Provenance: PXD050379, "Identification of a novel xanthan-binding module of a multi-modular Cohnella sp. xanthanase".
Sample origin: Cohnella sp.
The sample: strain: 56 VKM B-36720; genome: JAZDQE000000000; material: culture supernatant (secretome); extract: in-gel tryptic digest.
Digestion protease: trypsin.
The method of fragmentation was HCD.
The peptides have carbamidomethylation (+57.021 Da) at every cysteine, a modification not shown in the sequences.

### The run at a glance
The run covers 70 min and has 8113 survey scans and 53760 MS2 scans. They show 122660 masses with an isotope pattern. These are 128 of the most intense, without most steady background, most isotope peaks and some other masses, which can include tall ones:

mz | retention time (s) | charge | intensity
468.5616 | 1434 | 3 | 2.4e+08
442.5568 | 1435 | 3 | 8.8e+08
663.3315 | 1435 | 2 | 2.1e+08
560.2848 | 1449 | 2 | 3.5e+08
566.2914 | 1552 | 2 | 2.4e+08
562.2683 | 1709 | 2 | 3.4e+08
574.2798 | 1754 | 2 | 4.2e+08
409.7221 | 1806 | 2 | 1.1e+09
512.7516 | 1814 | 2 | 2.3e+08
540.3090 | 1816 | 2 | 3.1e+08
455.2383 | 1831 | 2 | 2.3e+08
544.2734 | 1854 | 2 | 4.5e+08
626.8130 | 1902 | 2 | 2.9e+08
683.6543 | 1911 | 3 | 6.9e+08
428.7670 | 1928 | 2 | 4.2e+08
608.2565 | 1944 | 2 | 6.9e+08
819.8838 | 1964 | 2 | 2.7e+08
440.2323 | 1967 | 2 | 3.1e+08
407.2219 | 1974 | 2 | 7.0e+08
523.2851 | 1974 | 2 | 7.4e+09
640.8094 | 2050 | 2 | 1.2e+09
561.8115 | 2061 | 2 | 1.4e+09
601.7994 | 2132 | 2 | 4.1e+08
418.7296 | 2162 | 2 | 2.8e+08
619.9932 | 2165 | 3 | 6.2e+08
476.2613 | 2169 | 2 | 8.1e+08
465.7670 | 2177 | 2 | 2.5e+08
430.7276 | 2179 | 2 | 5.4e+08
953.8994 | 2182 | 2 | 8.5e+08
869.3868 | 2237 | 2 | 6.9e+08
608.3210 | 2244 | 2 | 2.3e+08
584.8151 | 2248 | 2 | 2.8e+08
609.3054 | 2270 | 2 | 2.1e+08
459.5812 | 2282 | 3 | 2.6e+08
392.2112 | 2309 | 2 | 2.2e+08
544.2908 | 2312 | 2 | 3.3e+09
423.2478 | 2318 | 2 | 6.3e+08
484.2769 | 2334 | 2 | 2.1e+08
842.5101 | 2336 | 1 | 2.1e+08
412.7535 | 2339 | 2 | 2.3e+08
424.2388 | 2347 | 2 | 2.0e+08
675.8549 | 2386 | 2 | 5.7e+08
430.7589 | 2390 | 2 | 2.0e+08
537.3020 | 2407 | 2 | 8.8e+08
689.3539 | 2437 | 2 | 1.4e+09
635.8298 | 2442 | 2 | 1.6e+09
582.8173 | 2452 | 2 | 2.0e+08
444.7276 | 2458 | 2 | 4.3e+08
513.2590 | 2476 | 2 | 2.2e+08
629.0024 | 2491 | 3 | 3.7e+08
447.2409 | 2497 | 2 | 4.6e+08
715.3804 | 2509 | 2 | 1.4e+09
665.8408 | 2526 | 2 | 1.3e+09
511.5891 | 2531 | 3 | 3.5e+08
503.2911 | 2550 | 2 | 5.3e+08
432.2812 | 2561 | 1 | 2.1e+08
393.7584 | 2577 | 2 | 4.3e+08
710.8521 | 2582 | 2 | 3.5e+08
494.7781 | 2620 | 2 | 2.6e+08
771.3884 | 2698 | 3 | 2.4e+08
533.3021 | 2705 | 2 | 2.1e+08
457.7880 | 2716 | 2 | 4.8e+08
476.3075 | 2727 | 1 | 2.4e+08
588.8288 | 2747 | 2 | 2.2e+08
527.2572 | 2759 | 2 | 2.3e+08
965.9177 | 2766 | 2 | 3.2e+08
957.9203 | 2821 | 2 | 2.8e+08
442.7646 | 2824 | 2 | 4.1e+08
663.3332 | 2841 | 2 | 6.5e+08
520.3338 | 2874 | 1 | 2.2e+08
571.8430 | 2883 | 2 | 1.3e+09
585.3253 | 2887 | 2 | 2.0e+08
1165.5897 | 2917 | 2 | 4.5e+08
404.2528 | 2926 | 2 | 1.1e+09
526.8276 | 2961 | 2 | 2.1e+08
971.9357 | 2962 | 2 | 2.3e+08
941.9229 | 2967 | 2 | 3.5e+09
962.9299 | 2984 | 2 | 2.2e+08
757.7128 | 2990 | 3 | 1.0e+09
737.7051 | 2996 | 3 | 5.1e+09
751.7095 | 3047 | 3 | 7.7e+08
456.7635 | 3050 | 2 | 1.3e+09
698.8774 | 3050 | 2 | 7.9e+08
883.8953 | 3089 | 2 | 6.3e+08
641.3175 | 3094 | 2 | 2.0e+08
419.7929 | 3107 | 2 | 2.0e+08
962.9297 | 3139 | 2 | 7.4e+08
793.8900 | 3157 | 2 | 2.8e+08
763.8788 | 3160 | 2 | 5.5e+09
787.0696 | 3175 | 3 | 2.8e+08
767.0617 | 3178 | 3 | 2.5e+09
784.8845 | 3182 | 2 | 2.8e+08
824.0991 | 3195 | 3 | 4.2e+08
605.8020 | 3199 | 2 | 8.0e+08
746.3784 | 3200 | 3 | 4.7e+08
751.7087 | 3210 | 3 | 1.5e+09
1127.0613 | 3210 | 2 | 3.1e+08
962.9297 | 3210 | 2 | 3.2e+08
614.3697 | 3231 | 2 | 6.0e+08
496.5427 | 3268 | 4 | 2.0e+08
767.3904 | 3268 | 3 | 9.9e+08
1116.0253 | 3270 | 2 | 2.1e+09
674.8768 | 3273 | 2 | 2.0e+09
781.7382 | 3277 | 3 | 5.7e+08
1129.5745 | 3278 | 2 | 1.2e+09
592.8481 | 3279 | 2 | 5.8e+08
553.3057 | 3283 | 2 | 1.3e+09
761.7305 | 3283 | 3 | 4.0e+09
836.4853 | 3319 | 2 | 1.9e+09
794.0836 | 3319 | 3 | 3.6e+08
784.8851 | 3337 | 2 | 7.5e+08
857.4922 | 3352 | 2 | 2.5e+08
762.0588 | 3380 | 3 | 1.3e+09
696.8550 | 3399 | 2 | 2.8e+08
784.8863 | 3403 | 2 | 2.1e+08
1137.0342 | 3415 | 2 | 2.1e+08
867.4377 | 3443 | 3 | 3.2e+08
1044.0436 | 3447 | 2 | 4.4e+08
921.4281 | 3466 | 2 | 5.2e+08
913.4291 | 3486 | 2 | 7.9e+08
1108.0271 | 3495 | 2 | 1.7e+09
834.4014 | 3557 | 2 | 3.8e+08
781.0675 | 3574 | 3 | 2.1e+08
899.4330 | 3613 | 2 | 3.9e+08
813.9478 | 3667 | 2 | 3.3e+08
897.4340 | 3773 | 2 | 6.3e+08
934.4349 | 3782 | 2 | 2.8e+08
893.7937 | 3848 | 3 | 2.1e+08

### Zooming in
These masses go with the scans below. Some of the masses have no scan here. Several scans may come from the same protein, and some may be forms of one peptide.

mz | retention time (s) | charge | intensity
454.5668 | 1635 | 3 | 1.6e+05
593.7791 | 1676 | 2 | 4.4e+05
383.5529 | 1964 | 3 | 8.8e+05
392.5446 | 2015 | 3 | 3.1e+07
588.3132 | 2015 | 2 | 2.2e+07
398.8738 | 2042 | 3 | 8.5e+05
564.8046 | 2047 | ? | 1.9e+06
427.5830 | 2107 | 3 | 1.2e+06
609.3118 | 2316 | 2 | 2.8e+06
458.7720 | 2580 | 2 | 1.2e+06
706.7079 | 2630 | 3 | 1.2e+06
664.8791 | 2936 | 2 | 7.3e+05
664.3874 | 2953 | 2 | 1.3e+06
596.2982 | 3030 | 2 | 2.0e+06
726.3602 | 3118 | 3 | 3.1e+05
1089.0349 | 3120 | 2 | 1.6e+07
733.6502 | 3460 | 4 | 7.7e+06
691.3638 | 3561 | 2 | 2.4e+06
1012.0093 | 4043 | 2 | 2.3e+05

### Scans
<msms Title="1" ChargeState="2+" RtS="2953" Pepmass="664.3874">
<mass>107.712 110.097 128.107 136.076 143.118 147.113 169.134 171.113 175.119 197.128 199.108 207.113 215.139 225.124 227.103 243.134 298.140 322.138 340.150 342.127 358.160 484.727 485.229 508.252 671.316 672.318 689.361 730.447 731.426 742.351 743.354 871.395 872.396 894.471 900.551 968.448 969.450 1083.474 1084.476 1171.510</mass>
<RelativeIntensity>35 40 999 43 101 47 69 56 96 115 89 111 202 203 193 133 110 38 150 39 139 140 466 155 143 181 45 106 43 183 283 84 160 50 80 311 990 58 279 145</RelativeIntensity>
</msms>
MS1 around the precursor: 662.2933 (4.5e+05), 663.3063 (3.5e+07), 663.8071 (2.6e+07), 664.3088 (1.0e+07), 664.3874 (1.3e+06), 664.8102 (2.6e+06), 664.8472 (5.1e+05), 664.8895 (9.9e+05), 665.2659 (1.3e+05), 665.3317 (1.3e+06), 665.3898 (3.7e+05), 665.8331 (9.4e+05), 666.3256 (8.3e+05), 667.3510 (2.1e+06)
Rank 1: GIEQGIGNSILVK
Confidence: 90%
Lower-ranked matches: nothing close
Fragment ions: y7 at 730.447 | a2 at 143.118 | y9 at 900.551 | b2 at 171.113 | y1 at 147.113

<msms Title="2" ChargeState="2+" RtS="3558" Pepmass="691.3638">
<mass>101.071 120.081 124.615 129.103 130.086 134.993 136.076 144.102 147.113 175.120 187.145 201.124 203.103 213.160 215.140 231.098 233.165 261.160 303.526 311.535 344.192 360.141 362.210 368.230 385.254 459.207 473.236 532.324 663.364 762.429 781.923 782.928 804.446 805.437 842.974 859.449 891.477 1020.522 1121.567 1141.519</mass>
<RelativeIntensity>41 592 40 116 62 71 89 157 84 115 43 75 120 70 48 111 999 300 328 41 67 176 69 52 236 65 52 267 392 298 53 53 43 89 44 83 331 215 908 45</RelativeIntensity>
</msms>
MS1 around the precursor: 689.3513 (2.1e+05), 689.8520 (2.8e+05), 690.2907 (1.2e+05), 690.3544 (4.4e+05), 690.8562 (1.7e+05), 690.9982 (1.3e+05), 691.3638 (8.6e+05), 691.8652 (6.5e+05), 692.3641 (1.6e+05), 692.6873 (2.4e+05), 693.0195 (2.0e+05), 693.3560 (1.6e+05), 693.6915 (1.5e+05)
Rank 1: FITEEVMFPLR
Confidence: 99%
Lower-ranked matches: nothing close
Fragment ions: a2 at 233.165 | y9 at 1121.567 | F immonium at 120.081 | y5 at 663.364 | y7 at 891.477 | b2 at 261.160 | y6 at 762.429 | y4 at 532.324 | y3 at 385.254 | y8 at 1020.522 | int. TEE at 360.141 | int. TE-CO at 203.103 | y1 at 175.120 | int. TE at 231.098 | b3 at 362.210 | b3-H2O at 344.192 | int. TEEV at 459.207 | b4-H2O at 473.236 | y3-NH3 at 368.230 | int. IT at 215.140 | int. IT-CO at 187.145

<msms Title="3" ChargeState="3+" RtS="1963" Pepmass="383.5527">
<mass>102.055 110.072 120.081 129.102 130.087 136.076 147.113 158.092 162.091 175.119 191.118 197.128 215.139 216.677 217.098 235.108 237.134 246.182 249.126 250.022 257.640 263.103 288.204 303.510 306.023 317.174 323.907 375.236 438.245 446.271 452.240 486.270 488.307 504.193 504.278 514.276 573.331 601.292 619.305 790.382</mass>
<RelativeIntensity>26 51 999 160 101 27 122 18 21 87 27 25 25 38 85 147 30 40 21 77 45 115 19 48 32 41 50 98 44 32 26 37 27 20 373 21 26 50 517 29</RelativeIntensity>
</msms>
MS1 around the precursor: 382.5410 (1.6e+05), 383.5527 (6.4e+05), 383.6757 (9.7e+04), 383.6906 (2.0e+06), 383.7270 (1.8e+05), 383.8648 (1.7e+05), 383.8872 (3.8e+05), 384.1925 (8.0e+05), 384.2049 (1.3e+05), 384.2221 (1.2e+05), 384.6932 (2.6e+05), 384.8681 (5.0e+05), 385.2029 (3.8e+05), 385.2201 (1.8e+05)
Rank 1: RKNDFELVK
Confidence: 99%
Lower-ranked matches: nothing close
Fragment ions: F immonium at 120.081 | y1-H2O at 129.102 | y1 at 147.113 | y1-NH3 at 130.087 | b4²⁺ at 257.640 | y2 at 246.182 | b6 at 790.382 | b3-H2O²⁺ at 191.118 | y4 at 488.307 | E immonium at 102.055 | b7²⁺ at 452.240 | b4 at 514.276 | b4-NH3²⁺ at 249.126

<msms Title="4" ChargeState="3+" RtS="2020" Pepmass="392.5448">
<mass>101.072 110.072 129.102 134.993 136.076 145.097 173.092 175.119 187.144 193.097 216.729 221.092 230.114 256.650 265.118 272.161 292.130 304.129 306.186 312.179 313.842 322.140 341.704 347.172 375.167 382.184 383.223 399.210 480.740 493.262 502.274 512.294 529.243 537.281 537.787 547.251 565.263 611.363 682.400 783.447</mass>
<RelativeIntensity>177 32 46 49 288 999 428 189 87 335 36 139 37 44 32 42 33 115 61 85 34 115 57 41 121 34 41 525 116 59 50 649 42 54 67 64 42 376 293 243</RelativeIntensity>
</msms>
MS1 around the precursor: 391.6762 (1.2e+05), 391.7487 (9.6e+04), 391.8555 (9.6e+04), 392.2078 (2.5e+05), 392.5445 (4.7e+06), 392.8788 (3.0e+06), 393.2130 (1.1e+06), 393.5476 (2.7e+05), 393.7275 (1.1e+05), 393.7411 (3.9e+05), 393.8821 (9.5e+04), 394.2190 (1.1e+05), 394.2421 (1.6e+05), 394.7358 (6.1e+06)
Rank 1: TAGYTAVISHR
Confidence: 99%
Lower-ranked matches: nothing close
Fragment ions: a2 at 145.097 | y4 at 512.294 | y3 at 399.210 | b2 at 173.092 | y5 at 611.363 | int. GY-CO at 193.097 | y6 at 682.400 | Y immonium at 136.076 | y7 at 783.447 | y1 at 175.119 | int. GY at 221.092 | b4-H2O at 375.167 | int. GYT-H2O at 304.129 | int. GYT at 322.140 | y2 at 312.179 | y10²⁺ at 537.787 | b6-H2O at 547.251 | y5²⁺ at 306.186 | y9-H2O²⁺ at 493.262 | y6²⁺ at 341.704 | y9²⁺ at 502.274 | y4²⁺ at 256.650 | int. TAV at 272.161 | b6 at 565.263 | y7-H2O²⁺ at 383.223 | b3 at 230.114 | y3-NH3 at 382.184 | int. AGY at 292.130 | int. YT at 265.118 | H immonium at 110.072

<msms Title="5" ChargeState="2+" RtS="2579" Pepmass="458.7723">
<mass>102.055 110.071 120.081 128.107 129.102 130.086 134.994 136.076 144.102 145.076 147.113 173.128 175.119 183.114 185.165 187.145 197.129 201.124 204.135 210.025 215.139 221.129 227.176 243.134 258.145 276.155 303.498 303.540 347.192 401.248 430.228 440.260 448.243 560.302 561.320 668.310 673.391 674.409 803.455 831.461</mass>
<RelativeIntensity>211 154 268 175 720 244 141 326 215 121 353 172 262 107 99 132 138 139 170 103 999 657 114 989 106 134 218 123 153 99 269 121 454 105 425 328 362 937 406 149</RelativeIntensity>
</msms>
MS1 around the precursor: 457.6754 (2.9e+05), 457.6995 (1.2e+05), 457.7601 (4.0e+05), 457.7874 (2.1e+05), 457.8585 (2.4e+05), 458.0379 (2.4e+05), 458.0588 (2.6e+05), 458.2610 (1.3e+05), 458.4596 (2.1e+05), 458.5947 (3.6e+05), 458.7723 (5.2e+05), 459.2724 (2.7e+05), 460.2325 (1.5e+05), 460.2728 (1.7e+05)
Rank 1: LEILTAEK
Confidence: 99%
Lower-ranked matches: nothing close
Fragment ions: a2 at 215.139 | b2 at 243.134 | y6 at 674.409 | y1-H2O at 129.102 | y4 at 448.243 | y5 at 561.320 | y7 at 803.455 | y1 at 147.113 | y4-H2O at 430.228 | y1-NH3 at 130.086 | E immonium at 102.055 | y3 at 347.192 | y2 at 276.155 | int. IL at 227.176 | y2-H2O at 258.145

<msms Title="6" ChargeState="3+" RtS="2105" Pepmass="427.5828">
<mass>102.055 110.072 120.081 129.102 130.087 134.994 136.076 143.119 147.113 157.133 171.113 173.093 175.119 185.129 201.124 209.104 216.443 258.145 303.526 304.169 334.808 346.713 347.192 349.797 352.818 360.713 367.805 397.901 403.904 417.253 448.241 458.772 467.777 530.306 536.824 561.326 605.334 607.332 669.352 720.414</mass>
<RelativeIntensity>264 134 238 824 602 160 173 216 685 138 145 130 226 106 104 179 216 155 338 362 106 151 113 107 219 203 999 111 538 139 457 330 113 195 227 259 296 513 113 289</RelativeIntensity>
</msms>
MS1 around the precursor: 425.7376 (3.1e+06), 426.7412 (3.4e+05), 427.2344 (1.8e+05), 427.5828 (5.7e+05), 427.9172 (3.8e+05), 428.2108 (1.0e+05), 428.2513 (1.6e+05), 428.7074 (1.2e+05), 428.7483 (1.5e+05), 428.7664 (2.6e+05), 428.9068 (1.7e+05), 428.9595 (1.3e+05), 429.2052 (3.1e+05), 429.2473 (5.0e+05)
Compared with scan 5, this peptide measures about 364.20 Da heavier. The peaks in common include that scan's y1, y3, y4 and y5. Shifted by that mass: scan 5's b2 to 607.332 (b5 here).
Rank 1: AHRLEILTAEK
Confidence: 99%
Lower-ranked matches: nothing close
Fragment ions: y1-H2O at 129.102 | y1 at 147.113 | y1-NH3 at 130.087 | y10³⁺ at 403.904 | b5 at 607.332 | y4 at 448.241 | b5²⁺ at 304.169 | y8²⁺ at 458.772 | b6 at 720.414 | E immonium at 102.055 | y5 at 561.326 | y9²⁺ at 536.824 | b6²⁺ at 360.713 | b2 at 209.104 | y2-H2O at 258.145 | b7²⁺ at 417.253 | H immonium at 110.072 | int. TA at 173.093 | y3 at 347.192 | b8²⁺ at 467.777

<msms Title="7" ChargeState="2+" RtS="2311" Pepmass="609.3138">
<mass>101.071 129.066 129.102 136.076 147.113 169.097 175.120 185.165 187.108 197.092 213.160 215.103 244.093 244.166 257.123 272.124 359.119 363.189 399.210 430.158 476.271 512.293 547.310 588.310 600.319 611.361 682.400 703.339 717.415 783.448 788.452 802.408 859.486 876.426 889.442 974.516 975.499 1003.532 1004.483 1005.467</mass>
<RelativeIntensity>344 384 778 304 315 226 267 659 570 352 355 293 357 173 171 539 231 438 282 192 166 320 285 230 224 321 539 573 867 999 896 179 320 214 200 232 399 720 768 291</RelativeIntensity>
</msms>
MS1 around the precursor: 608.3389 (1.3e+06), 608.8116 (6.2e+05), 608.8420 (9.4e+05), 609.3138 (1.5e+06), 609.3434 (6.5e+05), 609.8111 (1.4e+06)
Compared with scan 4, this peptide measures about 42.00 Da heavier. The peaks in common include that scan's y1, y3, y4, y5, y6 and y7.
Rank 1: [Acetyl]-TAGYTAVISHR
Confidence: 85%
Lower-ranked matches: nothing close
Fragment ions: y7 at 783.448 | y9 at 1003.532 | a2 at 187.108 | b3 at 272.124 | y6 at 682.400 | b2-H2O at 197.092 | y5 at 611.361 | y4 at 512.293 | Y immonium at 136.076 | b2 at 215.103 | y3 at 399.210 | y1 at 175.120

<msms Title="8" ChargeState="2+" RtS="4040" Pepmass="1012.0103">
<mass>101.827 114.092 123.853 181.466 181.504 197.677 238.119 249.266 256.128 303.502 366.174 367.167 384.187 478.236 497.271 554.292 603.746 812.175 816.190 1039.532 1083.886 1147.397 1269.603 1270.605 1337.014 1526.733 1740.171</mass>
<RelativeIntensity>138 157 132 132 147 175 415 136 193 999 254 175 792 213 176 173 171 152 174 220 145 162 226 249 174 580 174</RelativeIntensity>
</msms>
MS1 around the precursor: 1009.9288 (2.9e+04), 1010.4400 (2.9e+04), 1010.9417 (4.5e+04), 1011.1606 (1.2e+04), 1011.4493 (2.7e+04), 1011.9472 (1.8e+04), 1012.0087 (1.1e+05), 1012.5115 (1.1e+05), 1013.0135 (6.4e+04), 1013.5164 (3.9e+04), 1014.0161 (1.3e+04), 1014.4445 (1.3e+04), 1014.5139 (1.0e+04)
Rank 1: [Acetyl]-VNQIGSLTETFEAIEMAK
Confidence: 35%
Lower-ranked matches: nothing close
Fragment ions: b3 at 384.187 | y14 at 1526.733 | b2-H2O at 238.119 | b3-H2O at 366.174 | y11 M+1 at 1270.605 | y11 at 1269.603 | y4 at 478.236 | b2 at 256.128 | b4 at 497.271 | b3-NH3 at 367.167 | b5 at 554.292 | a1 at 114.092

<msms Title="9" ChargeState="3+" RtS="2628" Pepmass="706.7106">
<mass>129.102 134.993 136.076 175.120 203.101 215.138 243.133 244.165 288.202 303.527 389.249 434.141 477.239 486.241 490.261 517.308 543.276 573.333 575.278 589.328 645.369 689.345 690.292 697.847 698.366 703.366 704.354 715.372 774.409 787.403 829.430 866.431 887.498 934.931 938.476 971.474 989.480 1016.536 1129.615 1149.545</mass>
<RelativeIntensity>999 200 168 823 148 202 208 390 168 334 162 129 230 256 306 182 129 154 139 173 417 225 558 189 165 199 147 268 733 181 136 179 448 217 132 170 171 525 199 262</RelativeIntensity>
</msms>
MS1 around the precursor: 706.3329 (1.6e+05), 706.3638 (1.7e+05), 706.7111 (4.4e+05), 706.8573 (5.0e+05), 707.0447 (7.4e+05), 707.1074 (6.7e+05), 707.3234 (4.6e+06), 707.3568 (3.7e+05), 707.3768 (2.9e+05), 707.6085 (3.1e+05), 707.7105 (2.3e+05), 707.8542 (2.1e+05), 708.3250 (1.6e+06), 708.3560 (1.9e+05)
Rank 1: TTLKNDNTTLEIEQQTLR
Confidence: 99%
Lower-ranked matches: nothing close
Fragment ions: y1 at 175.120 | y6 at 774.409 | y8 at 1016.536 | y7 at 887.498 | y5 at 645.369 | b9-H2O²⁺ at 486.241 | int. LE at 243.133 | int. TL at 215.138 | y9 at 1129.615 | y4 at 517.308 | b7 at 787.403 | b9 at 989.480 | b9-H2O at 971.474 | y2 at 288.202 | y3 at 389.249 | b2 at 203.101 | b10-NH3²⁺ at 543.276

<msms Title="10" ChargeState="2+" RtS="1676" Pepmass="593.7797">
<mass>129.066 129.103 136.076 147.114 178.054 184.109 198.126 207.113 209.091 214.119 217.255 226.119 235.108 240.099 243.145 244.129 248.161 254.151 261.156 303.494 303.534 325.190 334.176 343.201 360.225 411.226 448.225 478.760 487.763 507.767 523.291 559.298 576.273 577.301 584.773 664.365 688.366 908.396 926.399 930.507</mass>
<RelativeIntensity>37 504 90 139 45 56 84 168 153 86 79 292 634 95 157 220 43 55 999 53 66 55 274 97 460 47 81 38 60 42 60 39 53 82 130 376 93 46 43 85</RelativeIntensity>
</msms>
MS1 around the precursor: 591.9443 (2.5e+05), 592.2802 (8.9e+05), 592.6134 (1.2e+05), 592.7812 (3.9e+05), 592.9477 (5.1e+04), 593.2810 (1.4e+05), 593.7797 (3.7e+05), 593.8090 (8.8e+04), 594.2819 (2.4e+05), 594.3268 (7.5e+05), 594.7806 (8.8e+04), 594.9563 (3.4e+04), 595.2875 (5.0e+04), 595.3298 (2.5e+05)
Rank 1: KDVDSAYM[Oxidation]NK
Confidence: 40%
Lower-ranked matches: nothing close
Fragment ions: y2 at 261.156 | y1-H2O at 129.103 | b2-H2O at 226.119 | b2 at 244.129 | y2-H2O at 243.145 | y1 at 147.114 | precursor-H2O²⁺ at 584.773 | b3 at 343.201 | Y immonium at 136.076 | b3-H2O at 325.190 | b8-H2O at 908.396 | b8 at 926.399

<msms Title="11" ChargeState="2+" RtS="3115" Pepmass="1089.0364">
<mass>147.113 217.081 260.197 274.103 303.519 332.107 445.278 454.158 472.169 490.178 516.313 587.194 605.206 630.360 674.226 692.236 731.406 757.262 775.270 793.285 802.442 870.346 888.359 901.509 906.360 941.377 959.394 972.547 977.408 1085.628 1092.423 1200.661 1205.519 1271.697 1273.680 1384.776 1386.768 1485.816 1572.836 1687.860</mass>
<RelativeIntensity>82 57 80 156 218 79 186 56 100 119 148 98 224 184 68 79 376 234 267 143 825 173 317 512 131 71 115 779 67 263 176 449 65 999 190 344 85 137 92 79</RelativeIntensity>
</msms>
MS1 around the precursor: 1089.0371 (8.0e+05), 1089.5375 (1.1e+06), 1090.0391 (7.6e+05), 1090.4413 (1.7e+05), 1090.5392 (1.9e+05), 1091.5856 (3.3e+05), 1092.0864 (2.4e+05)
Rank 1: SGESEDSTIADIAVATNAGQIK
Confidence: 99%
Lower-ranked matches: nothing close
Fragment ions: y13 at 1271.697 | y8 at 802.442 | y10 at 972.547 | y9 at 901.509 | y12 at 1200.661 | y7 at 731.406 | y14 at 1384.776 | b9-H2O at 888.359 | b8-H2O at 775.270 | y11 at 1085.628 | b6 at 605.206 | y4 at 445.278 | y6 at 630.360 | b11 at 1092.423 | b3 at 274.103 | y5 at 516.313 | b8 at 793.285 | y15 at 1485.816 | b9 at 906.360 | b5 at 490.178 | b10-H2O at 959.394 | b5-H2O at 472.169 | b6-H2O at 587.194 | y1 at 147.113 | y2 at 260.197 | b7 at 692.236 | int. SED at 332.107 | b7-H2O at 674.226 | b10 at 977.408 | b12 at 1205.519 | int. ES at 217.081

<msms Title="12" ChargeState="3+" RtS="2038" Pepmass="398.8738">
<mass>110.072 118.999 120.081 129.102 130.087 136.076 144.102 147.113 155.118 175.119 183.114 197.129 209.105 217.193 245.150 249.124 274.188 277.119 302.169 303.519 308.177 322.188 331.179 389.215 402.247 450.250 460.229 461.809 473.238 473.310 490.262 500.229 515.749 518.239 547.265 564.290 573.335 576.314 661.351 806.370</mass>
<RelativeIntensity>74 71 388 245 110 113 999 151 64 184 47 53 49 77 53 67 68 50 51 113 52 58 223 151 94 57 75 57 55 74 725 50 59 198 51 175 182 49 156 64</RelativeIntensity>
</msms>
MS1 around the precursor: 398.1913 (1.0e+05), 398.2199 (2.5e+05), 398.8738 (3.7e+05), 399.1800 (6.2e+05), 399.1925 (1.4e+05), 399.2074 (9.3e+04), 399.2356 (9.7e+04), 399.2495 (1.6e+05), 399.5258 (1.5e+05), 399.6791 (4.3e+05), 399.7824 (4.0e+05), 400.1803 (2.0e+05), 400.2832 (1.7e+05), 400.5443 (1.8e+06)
Rank 1: MRETINQFR
Confidence: 99%
Lower-ranked matches: nothing close
Fragment ions: F immonium at 120.081 | b4 at 518.239 | y1 at 175.119 | y4 at 564.290 | y2 at 322.188 | y3 at 450.250 | y4-NH3 at 547.265 | b4-H2O at 500.229

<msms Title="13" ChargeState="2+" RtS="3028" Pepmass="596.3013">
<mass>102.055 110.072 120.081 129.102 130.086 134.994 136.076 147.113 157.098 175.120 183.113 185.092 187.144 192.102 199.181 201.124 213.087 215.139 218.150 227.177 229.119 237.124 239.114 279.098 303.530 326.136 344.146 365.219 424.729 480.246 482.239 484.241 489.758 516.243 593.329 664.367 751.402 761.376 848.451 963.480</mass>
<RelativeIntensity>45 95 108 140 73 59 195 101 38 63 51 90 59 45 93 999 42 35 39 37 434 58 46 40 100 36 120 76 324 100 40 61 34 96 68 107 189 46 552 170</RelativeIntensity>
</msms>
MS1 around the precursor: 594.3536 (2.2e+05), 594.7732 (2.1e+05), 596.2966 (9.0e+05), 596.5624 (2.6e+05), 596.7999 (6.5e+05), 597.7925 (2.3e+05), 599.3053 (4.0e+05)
Rank 1: not identified

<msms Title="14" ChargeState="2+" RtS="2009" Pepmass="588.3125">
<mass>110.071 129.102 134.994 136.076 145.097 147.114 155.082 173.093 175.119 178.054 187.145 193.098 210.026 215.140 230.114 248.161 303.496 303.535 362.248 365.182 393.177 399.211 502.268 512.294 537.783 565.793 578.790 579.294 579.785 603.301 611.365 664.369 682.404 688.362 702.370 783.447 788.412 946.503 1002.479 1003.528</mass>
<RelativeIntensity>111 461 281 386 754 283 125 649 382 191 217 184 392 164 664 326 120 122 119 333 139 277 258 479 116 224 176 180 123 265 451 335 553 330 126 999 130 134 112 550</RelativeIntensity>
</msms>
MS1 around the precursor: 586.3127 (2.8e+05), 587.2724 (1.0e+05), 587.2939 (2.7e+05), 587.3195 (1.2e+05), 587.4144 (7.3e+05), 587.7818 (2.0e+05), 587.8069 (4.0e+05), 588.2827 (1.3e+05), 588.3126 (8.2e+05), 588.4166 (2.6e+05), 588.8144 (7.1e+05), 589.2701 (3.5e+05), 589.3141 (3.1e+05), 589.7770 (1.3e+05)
Same neutral mass as scan 4, at another charge and at about the same time. Recurring here: scan 4's y1, y3, y4, y5, y6, y7, y9²⁺ and y10²⁺.
Rank 1: TAGYTAVISHR
Confidence: 99%
Lower-ranked matches: nothing close
Fragment ions: y7 at 783.447 | a2 at 145.097 | b3 at 230.114 | b2 at 173.093 | y6 at 682.404 | y9 at 1003.528 | y4 at 512.294 | y5 at 611.365 | Y immonium at 136.076 | y1 at 175.119 | a4 at 365.182 | y3 at 399.211 | y9²⁺ at 502.268 | b4 at 393.177 | y8 at 946.503 | b2-H2O at 155.082 | y10²⁺ at 537.783 | H immonium at 110.071

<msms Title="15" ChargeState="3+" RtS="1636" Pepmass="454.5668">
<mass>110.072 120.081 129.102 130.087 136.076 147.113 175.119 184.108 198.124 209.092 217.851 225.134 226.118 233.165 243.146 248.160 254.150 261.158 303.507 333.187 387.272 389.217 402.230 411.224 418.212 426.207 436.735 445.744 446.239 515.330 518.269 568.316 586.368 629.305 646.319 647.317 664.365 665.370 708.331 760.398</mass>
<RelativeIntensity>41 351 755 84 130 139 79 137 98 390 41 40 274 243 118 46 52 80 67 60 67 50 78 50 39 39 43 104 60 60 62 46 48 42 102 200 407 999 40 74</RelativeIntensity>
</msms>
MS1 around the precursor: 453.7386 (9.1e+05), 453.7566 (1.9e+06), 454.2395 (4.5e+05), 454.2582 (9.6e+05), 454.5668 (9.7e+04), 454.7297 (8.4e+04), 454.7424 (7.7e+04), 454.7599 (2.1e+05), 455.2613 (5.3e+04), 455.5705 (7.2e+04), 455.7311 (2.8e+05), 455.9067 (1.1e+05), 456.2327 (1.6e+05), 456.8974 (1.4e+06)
Rank 1: GEREDTSAQVIR picked at isotope +1
Confidence: 75%
Lower-ranked matches: nothing close
Fragment ions: y1 at 175.119 | y3 at 387.272 | y4 at 515.330 | y5 at 586.368 | y8-NH3²⁺ at 436.735

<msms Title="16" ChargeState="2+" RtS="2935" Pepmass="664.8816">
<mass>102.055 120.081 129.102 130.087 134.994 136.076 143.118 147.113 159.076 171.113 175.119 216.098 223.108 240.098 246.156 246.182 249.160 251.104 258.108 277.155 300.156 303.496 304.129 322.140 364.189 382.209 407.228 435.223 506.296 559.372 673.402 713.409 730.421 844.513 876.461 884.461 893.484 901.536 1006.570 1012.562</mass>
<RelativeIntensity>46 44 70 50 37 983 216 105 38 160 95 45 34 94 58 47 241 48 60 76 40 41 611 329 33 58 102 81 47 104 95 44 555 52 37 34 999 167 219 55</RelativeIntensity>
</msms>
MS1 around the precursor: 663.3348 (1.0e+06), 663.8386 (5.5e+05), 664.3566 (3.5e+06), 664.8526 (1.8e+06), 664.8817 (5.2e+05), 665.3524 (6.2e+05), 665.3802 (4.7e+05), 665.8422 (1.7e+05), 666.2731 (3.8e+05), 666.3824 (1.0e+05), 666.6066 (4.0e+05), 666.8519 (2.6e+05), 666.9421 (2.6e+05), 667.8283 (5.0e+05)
Against scan 1, the neutral mass is about 0.99 Da heavier. Recurring here: scan 1's b2 and y1. Moved by the same mass: that scan's y9 to 901.536.
Rank 1: GIEQGIGN[Deamidated]SILVK
Confidence: 85%
Lower-ranked matches: nothing close
Fragment ions: a2 at 143.118 | y9 at 901.536 | b2 at 171.113 | y1 at 147.113 | y1-H2O at 129.102 | y10-NH3 at 1012.562 | y8 at 844.513 | y1-NH3 at 130.087 | y2 at 246.182 | y10-H2O²⁺ at 506.296 | E immonium at 102.055 | b3 at 300.156

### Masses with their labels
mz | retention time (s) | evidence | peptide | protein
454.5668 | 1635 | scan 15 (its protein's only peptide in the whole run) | GEREDTSAQVIR picked at isotope +1 (uncertain) | MogA/MoaB family molybdenum cofactor biosynthesis protein (A0ABT6TCY8), if the peptide is right (rests on one peptide)
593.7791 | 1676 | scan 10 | KDVDSAYM[Oxidation]NK (only a guess) | -
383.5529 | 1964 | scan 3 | RKNDFELVK | superoxide dismutase (A0ABT6TN52)
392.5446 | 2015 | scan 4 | TAGYTAVISHR | eno
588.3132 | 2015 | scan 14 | TAGYTAVISHR | eno
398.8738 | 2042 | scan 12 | MRETINQFR | Toxic anion resistance protein (A0ABT6TN04)
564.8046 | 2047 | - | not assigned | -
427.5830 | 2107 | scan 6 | AHRLEILTAEK | superoxide dismutase (A0ABT6TN52)
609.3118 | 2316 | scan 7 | [Acetyl]-TAGYTAVISHR | eno
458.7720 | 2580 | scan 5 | LEILTAEK | superoxide dismutase (A0ABT6TN52)
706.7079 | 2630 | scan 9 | TTLKNDNTTLEIEQQTLR | Toxic anion resistance protein (A0ABT6TN04)
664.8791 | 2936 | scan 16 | GIEQGIGN[Deamidated]SILVK | eno
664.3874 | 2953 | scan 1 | GIEQGIGNSILVK | eno
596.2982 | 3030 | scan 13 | not assigned | -
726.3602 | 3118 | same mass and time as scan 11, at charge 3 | SGESEDSTIADIAVATNAGQIK | eno
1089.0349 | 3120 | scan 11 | SGESEDSTIADIAVATNAGQIK | eno
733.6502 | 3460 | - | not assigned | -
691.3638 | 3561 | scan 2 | FITEEVMFPLR | Toxic anion resistance protein (A0ABT6TN04)
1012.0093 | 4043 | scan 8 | [Acetyl]-VNQIGSLTETFEAIEMAK (only a guess) | eno, if the peptide is right

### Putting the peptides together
- Scans 1, 4, 7, 11, 14 and 16: 3 peptides of Enolase (eno, A0ABT6TPL8, Cohnella hashimotonis). These scans cover residues 325-337 and 356-388 of its 430 residues. Scan 8 may belong here too.
- Scans 2, 9 and 12: 3 peptides of Toxic anion resistance protein (KB449_22275, A0ABT6TN04, Cohnella hashimotonis). These scans cover residues 155-172, 211-221 and 350-358 of its 379 residues.
- Scans 3, 5 and 6: 3 peptides of superoxide dismutase (KB449_25250, A0ABT6TN52, Cohnella hashimotonis). These scans cover residues 227-235 and 309-319 of its 380 residues.